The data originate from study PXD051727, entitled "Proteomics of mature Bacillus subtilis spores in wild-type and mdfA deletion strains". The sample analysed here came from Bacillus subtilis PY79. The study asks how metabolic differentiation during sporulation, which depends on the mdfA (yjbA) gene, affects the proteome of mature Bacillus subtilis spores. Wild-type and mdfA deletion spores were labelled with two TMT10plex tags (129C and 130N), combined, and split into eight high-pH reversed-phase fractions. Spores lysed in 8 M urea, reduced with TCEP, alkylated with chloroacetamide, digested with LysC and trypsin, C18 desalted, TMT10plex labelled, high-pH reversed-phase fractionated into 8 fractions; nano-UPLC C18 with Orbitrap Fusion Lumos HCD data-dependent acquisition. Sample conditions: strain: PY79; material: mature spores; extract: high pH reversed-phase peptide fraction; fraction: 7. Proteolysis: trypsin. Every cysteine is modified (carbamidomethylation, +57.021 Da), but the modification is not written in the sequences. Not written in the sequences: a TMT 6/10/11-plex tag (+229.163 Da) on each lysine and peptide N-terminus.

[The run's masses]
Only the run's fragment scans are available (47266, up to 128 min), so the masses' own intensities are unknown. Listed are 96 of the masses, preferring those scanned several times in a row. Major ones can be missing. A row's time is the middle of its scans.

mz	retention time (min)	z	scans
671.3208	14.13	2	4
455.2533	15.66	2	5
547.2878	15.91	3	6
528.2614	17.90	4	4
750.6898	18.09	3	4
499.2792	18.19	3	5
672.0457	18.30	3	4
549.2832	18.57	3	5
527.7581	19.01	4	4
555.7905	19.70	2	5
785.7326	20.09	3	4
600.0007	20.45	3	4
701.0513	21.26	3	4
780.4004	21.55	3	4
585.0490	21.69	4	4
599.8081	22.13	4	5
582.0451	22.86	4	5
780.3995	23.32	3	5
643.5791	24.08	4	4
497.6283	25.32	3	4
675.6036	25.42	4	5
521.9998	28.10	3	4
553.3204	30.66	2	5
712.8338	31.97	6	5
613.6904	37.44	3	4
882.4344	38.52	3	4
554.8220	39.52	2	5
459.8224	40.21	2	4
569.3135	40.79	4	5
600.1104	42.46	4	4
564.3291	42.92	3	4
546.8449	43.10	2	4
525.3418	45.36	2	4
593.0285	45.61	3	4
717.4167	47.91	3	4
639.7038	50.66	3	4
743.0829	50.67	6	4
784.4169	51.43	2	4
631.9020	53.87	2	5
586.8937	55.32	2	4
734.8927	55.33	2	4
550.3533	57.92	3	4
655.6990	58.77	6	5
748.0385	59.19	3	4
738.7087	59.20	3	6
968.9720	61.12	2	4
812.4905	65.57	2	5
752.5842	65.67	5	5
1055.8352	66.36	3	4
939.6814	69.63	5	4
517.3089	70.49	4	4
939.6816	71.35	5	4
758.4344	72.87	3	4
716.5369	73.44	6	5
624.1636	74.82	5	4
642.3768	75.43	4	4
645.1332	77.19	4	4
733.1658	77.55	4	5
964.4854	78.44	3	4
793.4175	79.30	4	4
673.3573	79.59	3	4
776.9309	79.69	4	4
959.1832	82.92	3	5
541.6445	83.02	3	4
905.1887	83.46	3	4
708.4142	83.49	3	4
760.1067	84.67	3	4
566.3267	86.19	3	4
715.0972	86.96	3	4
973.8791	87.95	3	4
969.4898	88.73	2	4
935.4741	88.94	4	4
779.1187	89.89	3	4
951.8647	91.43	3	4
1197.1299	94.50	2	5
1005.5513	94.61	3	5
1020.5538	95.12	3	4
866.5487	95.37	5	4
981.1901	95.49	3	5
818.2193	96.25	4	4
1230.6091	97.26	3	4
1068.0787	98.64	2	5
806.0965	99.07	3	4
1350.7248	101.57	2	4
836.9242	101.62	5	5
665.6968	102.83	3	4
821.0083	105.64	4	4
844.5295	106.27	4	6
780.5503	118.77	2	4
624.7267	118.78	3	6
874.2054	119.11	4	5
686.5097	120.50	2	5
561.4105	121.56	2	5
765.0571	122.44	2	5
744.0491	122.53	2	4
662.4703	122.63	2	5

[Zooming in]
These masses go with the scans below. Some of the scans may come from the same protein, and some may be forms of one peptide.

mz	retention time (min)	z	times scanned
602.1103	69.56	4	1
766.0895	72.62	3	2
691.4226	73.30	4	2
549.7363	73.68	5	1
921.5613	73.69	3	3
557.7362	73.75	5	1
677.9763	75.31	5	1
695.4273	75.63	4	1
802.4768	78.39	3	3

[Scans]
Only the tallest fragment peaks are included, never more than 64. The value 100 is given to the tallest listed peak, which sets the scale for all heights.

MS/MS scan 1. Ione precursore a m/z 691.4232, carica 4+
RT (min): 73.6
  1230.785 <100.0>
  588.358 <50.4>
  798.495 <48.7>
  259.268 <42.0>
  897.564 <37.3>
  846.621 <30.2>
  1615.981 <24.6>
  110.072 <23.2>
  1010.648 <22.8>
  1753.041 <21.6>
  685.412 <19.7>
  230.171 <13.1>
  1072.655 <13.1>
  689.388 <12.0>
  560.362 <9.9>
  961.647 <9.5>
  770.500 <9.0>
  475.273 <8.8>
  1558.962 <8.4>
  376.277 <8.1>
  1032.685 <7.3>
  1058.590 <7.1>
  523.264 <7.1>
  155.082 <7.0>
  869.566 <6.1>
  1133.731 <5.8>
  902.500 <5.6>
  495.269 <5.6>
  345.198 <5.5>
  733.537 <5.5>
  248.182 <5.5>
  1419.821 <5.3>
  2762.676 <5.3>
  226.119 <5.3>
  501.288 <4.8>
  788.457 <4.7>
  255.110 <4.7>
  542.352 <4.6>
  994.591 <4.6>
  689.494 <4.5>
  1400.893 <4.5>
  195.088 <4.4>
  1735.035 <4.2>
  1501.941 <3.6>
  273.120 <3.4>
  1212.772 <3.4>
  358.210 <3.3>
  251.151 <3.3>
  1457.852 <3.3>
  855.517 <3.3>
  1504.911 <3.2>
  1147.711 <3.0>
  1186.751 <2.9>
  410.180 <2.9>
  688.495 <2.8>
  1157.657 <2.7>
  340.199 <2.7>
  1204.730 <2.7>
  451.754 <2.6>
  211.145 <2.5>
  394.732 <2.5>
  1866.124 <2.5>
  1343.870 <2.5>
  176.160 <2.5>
Candidate sequences:
1. STGLPLVLHGGTGIPTADIKK [99%]
From: Probable fructose-bisphosphate aldolase (fbaA, P13243)
Peak labels:
376.28,y1
733.54,y2
846.62,y3
961.65,y4
1032.69,y5
1133.73,y6
1230.79,y7
1343.87,y8
1400.89,y9
1501.94,y10
1558.96,y11
1615.98,y12
1753.04,y13
1866.12,y14
475.27,b3
588.36,b4
685.41,b5
798.50,b6
897.56,b7
1010.65,b8
1147.71,b9
1204.73,b10
1419.82,b13
1212.77,y7-H2O
1735.04,y13-H2O
560.36,a4
770.50,a6
869.57,a7
2762.68,precursor
195.09,int HG
211.15,int LP
251.15,int LH
273.12,int GGTG
855.52,int PTADIK
110.07,imm. H
230.17,cleaved tag

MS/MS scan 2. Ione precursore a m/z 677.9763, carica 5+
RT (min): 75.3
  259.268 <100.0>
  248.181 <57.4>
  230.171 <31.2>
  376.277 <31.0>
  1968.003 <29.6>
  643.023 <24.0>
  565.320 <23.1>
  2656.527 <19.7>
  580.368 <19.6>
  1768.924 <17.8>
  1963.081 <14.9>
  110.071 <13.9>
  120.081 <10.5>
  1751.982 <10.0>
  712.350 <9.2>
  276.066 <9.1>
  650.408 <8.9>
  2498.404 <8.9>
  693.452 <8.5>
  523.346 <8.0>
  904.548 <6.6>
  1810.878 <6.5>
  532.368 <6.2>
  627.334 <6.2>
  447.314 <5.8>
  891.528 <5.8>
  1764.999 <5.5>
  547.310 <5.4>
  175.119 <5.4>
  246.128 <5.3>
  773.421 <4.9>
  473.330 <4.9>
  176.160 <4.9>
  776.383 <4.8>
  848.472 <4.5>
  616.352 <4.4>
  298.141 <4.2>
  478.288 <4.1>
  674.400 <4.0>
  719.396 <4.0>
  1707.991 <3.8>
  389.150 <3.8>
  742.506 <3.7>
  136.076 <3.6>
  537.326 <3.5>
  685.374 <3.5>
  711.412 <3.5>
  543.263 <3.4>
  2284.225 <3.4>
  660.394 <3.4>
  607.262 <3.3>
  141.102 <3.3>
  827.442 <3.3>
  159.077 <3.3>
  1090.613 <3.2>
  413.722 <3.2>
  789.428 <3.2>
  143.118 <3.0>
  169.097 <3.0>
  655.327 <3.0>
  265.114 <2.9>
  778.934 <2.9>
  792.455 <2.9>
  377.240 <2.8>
Candidate sequences:
1. TGIDCLAPALGSVHGPYKGEPNLGFK [90%]
From: Probable fructose-bisphosphate aldolase (fbaA, P13243)
Peak labels:
376.28,y1
523.35,y2
580.37,y3
693.45,y4
904.55,y6
1090.61,y8
1707.99,y11
1765.00,y12
616.35,b4
776.38,b5
473.33,a3
389.15,int IDC
110.07,imm. H
120.08,imm. F
136.08,imm. Y
230.17,cleaved tag

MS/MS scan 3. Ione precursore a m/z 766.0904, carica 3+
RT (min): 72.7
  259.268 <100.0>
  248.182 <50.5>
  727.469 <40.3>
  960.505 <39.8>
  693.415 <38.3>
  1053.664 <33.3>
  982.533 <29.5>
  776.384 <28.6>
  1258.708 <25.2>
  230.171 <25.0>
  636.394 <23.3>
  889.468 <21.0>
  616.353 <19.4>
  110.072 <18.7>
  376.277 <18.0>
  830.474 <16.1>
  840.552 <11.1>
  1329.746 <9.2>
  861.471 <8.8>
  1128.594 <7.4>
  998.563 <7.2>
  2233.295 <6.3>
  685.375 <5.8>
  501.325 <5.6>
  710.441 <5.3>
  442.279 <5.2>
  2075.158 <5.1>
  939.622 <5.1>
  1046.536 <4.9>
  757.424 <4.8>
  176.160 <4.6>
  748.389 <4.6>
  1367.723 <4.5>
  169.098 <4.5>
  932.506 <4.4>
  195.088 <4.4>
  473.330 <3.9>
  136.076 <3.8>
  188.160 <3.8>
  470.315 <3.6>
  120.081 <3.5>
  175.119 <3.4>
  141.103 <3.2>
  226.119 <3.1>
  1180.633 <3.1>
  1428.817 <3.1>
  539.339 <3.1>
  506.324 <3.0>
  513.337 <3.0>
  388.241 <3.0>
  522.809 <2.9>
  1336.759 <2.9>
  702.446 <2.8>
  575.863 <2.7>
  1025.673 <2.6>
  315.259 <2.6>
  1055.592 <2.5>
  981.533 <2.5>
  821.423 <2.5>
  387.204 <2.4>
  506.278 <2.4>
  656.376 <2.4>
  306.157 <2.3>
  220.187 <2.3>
Compared with scan 2, the neutral mass is about 1089.60 Da lighter. Recurring here: scan 2's b4, b5 and y1.
Candidate sequences:
1. TGIDCLAPALGS[Dehydrated]VHGPYK [90%]
From: Probable fructose-bisphosphate aldolase (fbaA, P13243)
Peak labels:
376.28,y1
539.34,y2
636.39,y3
693.42,y4
830.47,y5
998.56,y7
1055.59,y8
1336.76,y11
388.24,b2
501.33,b3
616.35,b4
776.38,b5
889.47,b6
960.51,b7
1128.59,b9
1367.72,b12
981.53,y7-NH3
473.33,a3
748.39,a5
861.47,a6
932.51,a7
226.12,int GS[Dehydrated]V
306.16,int S[Dehydrated]VH
110.07,imm. H
136.08,imm. Y
230.17,cleaved tag

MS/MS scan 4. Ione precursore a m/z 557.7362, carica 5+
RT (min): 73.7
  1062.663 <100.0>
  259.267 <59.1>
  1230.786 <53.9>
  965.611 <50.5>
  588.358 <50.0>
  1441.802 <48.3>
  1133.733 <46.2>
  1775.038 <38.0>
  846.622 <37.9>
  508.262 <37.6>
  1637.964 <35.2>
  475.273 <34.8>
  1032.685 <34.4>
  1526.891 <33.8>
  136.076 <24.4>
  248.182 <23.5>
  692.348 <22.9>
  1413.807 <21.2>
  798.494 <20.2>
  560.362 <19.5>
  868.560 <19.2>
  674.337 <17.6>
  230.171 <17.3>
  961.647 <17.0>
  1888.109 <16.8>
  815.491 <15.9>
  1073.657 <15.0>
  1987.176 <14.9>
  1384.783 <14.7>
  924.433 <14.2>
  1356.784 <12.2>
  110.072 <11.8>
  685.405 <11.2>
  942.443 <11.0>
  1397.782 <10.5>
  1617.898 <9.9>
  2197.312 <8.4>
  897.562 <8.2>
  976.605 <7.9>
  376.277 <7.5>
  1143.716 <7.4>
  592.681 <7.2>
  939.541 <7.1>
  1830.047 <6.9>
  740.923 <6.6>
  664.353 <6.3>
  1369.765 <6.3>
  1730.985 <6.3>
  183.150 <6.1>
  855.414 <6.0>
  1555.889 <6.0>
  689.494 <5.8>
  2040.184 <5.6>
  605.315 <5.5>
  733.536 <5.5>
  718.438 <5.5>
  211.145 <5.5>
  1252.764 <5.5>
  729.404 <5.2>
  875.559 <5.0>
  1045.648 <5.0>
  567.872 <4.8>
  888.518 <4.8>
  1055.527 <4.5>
Candidate sequences: unknown

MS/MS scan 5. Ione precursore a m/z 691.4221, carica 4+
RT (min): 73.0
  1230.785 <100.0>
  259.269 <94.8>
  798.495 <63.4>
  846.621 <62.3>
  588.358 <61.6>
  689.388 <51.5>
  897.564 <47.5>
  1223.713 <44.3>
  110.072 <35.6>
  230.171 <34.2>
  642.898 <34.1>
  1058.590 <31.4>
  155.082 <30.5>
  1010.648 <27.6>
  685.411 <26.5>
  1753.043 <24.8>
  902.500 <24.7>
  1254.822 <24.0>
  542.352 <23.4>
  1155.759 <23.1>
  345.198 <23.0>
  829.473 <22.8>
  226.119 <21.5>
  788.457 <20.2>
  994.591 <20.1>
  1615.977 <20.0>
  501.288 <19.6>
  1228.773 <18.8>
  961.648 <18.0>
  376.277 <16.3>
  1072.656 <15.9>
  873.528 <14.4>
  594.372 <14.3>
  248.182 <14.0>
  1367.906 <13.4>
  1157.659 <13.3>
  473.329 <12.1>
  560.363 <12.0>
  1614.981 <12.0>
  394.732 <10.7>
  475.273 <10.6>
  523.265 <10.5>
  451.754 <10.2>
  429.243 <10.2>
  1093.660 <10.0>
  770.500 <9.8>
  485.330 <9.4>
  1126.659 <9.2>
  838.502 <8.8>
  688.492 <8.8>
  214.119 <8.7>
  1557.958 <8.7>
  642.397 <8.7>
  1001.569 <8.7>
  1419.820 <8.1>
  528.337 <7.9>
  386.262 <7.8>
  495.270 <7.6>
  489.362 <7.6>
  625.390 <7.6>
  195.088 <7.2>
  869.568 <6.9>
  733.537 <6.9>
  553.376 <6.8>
The same precursor as scan 1. Shared peaks include scan 1's b13, y1, y2, y3, y4, y7, y12 and y13.
Candidate sequences:
1. STGLPLVLHGGTGIPTADIKK [99%]
From: Probable fructose-bisphosphate aldolase (fbaA, P13243)
Peak labels:
376.28,y1
733.54,y2
846.62,y3
961.65,y4
1230.79,y7
1615.98,y12
1753.04,y13
475.27,b3
588.36,b4
685.41,b5
798.50,b6
897.56,b7
1010.65,b8
1419.82,b13
560.36,a4
770.50,a6
869.57,a7
110.07,imm. H
230.17,cleaved tag

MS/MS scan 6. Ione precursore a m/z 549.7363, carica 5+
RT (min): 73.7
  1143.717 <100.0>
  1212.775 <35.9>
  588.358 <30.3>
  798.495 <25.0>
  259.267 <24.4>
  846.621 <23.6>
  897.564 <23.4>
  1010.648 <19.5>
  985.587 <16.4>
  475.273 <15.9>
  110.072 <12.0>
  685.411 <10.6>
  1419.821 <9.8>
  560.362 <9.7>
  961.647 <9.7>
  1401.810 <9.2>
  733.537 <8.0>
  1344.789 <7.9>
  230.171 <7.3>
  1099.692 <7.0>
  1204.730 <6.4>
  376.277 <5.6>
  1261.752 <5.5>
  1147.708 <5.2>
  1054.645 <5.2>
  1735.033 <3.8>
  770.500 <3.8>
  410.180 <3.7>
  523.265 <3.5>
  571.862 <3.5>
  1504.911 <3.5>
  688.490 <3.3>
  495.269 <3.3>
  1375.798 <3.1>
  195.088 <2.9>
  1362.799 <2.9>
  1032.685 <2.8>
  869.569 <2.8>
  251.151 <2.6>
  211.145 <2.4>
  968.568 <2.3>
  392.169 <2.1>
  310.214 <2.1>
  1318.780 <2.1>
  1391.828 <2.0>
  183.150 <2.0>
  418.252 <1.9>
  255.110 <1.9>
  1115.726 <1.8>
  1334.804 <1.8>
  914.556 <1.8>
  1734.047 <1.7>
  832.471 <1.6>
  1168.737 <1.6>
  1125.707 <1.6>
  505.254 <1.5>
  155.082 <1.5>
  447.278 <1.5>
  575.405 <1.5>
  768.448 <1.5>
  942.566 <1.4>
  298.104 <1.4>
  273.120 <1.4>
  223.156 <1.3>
Against scan 5, the neutral mass is about 18.01 Da lighter. Shared peaks include scan 5's b6, b7, b8, b13, y1, y2, y3 and y4. Shifted by that mass: that scan's y7 to 1212.78, y13 to 1735.03.
Candidate sequences:
1. STGLPLVLHGGTGIPT[Dehydrated]ADIKK [90%]
From: Probable fructose-bisphosphate aldolase (fbaA, P13243)
Peak labels:
376.28,y1
733.54,y2
846.62,y3
961.65,y4
1032.69,y5
1115.73,y6
1212.78,y7
1735.03,y13
418.25,b2
475.27,b3
588.36,b4
685.41,b5
798.50,b6
897.56,b7
1010.65,b8
1147.71,b9
1204.73,b10
1261.75,b11
1362.80,b12
1419.82,b13
1344.79,b12-H2O
1401.81,b13-H2O
447.28,a3
560.36,a4
770.50,a6
869.57,a7
1334.80,a12
1391.83,a13
155.08,int T[Dehydrated]A
183.15,int LP-CO
195.09,int HG
211.15,int LP
223.16,int LH-CO
251.15,int LH
273.12,int GGTG
310.21,int PLV
110.07,imm. H
230.17,cleaved tag

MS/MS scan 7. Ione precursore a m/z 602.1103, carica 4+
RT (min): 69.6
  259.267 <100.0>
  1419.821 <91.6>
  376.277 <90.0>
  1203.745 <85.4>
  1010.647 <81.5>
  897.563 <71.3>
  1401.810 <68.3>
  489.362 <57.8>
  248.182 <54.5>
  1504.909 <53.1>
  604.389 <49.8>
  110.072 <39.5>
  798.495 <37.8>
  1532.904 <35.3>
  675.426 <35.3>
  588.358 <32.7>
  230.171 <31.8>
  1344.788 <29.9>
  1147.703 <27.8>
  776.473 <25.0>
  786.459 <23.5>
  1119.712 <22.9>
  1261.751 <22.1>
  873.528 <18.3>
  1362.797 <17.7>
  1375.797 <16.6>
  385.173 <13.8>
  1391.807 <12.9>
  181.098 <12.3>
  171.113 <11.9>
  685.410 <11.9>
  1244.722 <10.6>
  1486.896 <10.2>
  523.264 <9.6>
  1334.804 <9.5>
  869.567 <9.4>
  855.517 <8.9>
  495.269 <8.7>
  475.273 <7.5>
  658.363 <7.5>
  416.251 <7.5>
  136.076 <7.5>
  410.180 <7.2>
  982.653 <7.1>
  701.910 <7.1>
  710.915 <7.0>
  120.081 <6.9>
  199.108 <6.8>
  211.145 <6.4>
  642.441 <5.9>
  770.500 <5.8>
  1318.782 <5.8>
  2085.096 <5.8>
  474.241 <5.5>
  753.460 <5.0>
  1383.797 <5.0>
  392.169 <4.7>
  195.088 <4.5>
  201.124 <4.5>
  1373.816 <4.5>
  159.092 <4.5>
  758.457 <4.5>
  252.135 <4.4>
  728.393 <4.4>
Compared with scan 5, the neutral mass is about 357.25 Da lighter. The peaks in common include scan 5's b3, b4, b5, b6, b7, b8, b13 and y1. Shifted by that mass: that scan's y3 to 489.36 (y2 here), y4 to 604.39 (y3 here), y7 to 873.53 (y6 here).
Candidate sequences:
1. STGLPLVLHGGTGIPTADIK [99%]
From: Probable fructose-bisphosphate aldolase (fbaA, P13243)
Peak labels:
376.28,y1
489.36,y2
604.39,y3
675.43,y4
776.47,y5
873.53,y6
475.27,b3
588.36,b4
685.41,b5
798.50,b6
897.56,b7
1010.65,b8
1147.70,b9
1261.75,b11
1362.80,b12
1419.82,b13
1532.90,b14
758.46,y5-H2O
855.52,y6-H2O
1344.79,b12-H2O
1401.81,b13-H2O
770.50,a6
869.57,a7
982.65,a8
1119.71,a9
1334.80,a12
1504.91,a14
171.11,int GL
181.10,int PT-H2O
195.09,int HG
199.11,int PT
211.15,int LP
385.17,int PTAD
110.07,imm. H
230.17,cleaved tag

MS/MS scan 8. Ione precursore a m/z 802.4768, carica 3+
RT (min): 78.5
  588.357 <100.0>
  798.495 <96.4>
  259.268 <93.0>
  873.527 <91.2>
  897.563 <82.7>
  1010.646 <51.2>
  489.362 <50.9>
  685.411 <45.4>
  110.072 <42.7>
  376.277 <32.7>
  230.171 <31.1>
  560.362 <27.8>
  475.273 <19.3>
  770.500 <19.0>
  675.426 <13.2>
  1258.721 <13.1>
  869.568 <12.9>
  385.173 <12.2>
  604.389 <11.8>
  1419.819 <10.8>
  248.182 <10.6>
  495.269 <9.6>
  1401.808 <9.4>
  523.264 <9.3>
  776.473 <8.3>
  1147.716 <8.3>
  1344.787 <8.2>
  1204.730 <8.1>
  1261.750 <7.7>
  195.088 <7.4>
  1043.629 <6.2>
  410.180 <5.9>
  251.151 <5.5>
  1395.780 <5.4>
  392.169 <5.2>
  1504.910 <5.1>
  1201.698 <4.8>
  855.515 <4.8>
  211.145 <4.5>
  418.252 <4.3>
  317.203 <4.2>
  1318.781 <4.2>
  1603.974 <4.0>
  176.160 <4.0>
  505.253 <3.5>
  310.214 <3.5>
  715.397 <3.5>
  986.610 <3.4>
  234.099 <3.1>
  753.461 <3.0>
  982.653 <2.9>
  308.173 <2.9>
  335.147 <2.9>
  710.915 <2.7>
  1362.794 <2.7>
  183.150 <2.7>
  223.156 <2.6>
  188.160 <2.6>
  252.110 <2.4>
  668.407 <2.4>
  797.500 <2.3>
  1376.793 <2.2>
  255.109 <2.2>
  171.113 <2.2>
Same neutral mass as scan 7, at another charge, but 9 min later. Shared peaks include that scan's b12, b13, y1, y2, y3, y4, y5 and y6.
Candidate sequences:
1. STGLPLVLHGGTGIPTADIK [99%]
From: Probable fructose-bisphosphate aldolase (fbaA, P13243)
Peak labels:
376.28,y1
489.36,y2
604.39,y3
675.43,y4
776.47,y5
873.53,y6
986.61,y7
1043.63,y8
1201.70,y10
1258.72,y11
1395.78,y12
317.20,b1
418.25,b2
475.27,b3
588.36,b4
685.41,b5
798.50,b6
897.56,b7
1010.65,b8
1147.72,b9
1204.73,b10
1261.75,b11
1362.79,b12
1419.82,b13
855.52,y6-H2O
1344.79,b12-H2O
1401.81,b13-H2O
560.36,a4
770.50,a6
869.57,a7
982.65,a8
171.11,int GL
183.15,int LP-CO
195.09,int HG
211.15,int LP
223.16,int LH-CO
251.15,int LH
252.11,int HGG
308.17,int LHG
310.21,int PLV
385.17,int PTAD
110.07,imm. H
230.17,cleaved tag

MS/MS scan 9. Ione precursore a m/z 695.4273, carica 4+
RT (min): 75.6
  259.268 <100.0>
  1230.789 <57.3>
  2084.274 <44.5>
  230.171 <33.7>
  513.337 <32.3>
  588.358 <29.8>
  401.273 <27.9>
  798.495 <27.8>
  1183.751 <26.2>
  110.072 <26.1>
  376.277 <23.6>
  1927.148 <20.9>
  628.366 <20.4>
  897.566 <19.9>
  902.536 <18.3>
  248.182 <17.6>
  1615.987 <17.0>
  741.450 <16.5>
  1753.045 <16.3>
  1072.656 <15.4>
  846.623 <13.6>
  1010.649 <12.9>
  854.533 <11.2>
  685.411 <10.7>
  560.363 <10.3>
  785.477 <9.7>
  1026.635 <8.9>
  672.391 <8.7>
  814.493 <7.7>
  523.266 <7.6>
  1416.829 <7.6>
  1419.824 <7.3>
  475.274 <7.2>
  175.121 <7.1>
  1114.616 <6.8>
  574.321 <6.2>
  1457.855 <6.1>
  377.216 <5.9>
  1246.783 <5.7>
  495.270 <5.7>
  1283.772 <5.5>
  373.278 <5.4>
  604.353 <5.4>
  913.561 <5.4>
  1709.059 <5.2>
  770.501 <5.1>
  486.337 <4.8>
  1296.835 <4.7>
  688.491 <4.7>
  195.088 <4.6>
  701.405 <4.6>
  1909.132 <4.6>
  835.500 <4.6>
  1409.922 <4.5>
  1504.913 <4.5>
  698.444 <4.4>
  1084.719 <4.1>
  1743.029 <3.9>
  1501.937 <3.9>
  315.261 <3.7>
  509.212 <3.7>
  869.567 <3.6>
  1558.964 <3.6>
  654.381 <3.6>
Against scan 1, the neutral mass is about 16.02 Da heavier. Shared peaks include that scan's b7, b8, y1, y3, y7, y10, y11 and y12.
Candidate sequences:
1. STGLPLVLH[Oxidation]GGTGIPTADIKK [65%]
From: Probable fructose-bisphosphate aldolase (fbaA, P13243), if the peptide is right
Peak labels:
376.28,y1
846.62,y3
1230.79,y7
1501.94,y10
1558.96,y11
1615.99,y12
475.27,b3
588.36,b4
685.41,b5
798.50,b6
897.57,b7
1010.65,b8
560.36,a4
770.50,a6
869.57,a7
110.07,imm. H
230.17,cleaved tag

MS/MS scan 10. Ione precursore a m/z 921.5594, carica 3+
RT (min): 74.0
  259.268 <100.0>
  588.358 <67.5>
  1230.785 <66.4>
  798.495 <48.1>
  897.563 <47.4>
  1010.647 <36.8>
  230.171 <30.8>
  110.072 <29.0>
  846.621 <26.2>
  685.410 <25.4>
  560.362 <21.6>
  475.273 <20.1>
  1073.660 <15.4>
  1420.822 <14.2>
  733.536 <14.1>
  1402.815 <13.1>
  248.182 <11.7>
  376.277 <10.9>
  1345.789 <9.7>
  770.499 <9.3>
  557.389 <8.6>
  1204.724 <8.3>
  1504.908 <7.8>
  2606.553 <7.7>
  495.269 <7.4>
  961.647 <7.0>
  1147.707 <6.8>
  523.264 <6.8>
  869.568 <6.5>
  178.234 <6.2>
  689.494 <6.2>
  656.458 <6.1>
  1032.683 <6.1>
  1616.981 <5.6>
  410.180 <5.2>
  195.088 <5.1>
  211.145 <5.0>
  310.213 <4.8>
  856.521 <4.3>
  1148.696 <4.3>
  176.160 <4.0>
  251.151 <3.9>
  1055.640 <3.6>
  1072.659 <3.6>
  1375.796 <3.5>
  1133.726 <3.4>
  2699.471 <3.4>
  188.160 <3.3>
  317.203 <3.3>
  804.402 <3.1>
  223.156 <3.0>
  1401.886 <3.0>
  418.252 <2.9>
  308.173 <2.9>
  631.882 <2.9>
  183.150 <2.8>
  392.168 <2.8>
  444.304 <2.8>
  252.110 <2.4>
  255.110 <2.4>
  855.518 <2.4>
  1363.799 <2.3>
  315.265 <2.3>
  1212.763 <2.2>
Same neutral mass as scan 5, at another charge. The peaks in common include scan 5's b6, b7, b8, y1, y2, y3, y4 and y7.
Candidate sequences:
1. STGLPLVLHGGTGIPTADIKK [99%]
From: Probable fructose-bisphosphate aldolase (fbaA, P13243)
Peak labels:
376.28,y1
733.54,y2
846.62,y3
961.65,y4
1032.68,y5
1133.73,y6
1230.79,y7
317.20,b1
418.25,b2
475.27,b3
588.36,b4
685.41,b5
798.50,b6
897.56,b7
1010.65,b8
1147.71,b9
1204.72,b10
560.36,a4
770.50,a6
869.57,a7
183.15,int LP-CO
195.09,int HG
211.15,int LP
223.16,int LH-CO
251.15,int LH
252.11,int HGG
308.17,int LHG
310.21,int PLV
855.52,int PTADIK
110.07,imm. H
230.17,cleaved tag

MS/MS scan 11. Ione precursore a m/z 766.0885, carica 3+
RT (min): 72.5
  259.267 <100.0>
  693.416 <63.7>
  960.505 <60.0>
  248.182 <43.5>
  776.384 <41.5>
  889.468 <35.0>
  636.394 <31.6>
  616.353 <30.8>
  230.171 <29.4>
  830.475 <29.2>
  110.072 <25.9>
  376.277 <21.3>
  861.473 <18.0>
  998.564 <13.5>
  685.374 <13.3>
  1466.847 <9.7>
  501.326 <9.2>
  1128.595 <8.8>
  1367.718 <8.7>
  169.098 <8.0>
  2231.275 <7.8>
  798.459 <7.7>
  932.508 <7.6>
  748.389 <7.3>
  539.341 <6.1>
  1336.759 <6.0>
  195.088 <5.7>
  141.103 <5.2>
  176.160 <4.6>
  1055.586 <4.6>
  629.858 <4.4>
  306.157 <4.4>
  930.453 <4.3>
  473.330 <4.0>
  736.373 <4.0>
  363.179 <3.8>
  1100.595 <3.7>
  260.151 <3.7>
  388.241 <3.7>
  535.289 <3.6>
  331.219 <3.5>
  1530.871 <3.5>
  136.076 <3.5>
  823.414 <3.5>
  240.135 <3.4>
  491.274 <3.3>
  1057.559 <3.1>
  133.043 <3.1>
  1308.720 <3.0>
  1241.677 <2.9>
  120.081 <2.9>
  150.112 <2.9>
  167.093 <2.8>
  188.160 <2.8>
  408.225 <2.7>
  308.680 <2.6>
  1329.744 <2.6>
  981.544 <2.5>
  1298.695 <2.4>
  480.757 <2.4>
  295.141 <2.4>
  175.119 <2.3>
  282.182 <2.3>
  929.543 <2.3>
The same precursor as scan 3 and at about the same time. The peaks in common include that scan's y1, y2, y3, y4, y5, y7, y8 and y11.
Candidate sequences:
1. TGIDCLAPALGS[Dehydrated]VHGPYK [90%]
From: Probable fructose-bisphosphate aldolase (fbaA, P13243)
Peak labels:
376.28,y1
539.34,y2
636.39,y3
693.42,y4
830.48,y5
929.54,y6
998.56,y7
1055.59,y8
1336.76,y11
331.22,b1
388.24,b2
501.33,b3
616.35,b4
776.38,b5
889.47,b6
960.51,b7
1057.56,b8
1128.60,b9
1241.68,b10
1298.70,b11
1367.72,b12
981.54,y7-NH3
491.27,y7-NH3²⁺
473.33,a3
748.39,a5
861.47,a6
932.51,a7
1100.60,a9
141.10,int AP-CO
167.09,int HG-CO
169.10,int AP
195.09,int HG
240.14,int APA
282.18,int LAP
306.16,int S[Dehydrated]VH
363.18,int GS[Dehydrated]VH
408.23,int PALGS[Dehydrated]
110.07,imm. H
133.04,imm. C(cam)
136.08,imm. Y
230.17,cleaved tag

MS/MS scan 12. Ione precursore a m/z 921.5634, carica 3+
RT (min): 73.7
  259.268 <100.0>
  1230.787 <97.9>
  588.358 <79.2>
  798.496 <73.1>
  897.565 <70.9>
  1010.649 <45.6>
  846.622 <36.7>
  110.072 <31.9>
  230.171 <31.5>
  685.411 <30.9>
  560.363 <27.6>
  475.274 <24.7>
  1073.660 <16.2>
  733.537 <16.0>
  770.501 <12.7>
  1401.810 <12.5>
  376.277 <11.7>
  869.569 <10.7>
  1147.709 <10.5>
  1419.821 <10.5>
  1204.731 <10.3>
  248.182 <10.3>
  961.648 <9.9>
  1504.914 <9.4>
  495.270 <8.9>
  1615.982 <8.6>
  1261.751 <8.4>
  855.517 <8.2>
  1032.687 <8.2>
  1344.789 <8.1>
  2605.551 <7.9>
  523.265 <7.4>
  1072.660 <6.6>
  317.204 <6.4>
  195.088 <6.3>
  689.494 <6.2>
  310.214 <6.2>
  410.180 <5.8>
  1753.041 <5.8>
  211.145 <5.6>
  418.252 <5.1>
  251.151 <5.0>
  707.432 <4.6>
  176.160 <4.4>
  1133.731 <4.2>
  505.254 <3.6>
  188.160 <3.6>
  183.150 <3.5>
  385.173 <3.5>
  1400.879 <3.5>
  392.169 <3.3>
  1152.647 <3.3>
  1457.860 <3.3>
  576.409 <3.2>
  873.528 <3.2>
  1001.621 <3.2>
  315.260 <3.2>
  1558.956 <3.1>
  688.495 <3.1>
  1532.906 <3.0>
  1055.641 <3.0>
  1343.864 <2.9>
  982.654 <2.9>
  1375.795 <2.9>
Same neutral mass as scan 1, in a different charge state and at about the same time. Recurring here: that scan's y4, y5, y6, y7, y8, y11, y12 and y13.
Candidate sequences:
1. STGLPLVLHGGTGIPTADIKK [99%]
From: Probable fructose-bisphosphate aldolase (fbaA, P13243)
Peak labels:
376.28,y1
733.54,y2
846.62,y3
961.65,y4
1032.69,y5
1133.73,y6
1230.79,y7
1343.86,y8
1558.96,y11
1615.98,y12
1753.04,y13
317.20,b1
418.25,b2
475.27,b3
588.36,b4
685.41,b5
798.50,b6
897.57,b7
1010.65,b8
1147.71,b9
1204.73,b10
1261.75,b11
1419.82,b13
1532.91,b14
1344.79,b12-H2O
1401.81,b13-H2O
560.36,a4
770.50,a6
869.57,a7
982.65,a8
1504.91,a14
183.15,int LP-CO
195.09,int HG
211.15,int LP
251.15,int LH
310.21,int PLV
385.17,int PTAD
855.52,int PTADIK
110.07,imm. H
230.17,cleaved tag

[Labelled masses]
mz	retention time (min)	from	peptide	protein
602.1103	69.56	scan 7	STGLPLVLHGGTGIPTADIK	fbaA
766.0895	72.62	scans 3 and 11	TGIDCLAPALGS[Dehydrated]VHGPYK	fbaA
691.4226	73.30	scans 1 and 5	STGLPLVLHGGTGIPTADIKK	fbaA
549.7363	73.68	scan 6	STGLPLVLHGGTGIPT[Dehydrated]ADIKK	fbaA
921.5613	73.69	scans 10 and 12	STGLPLVLHGGTGIPTADIKK	fbaA
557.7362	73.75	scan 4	unassigned	-
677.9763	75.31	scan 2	TGIDCLAPALGSVHGPYKGEPNLGFK	fbaA
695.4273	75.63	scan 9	STGLPLVLH[Oxidation]GGTGIPTADIKK (uncertain)	fbaA, if the peptide is right
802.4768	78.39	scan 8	STGLPLVLHGGTGIPTADIK	fbaA

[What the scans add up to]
- Scans 1, 2, 3, 5, 6, 7, 8, 10, 11 and 12: 4 peptides of Probable fructose-bisphosphate aldolase (fbaA, P13243). These scans cover residues 168-193 and 201-221 of its 285 residues. Scan 9 may belong here too.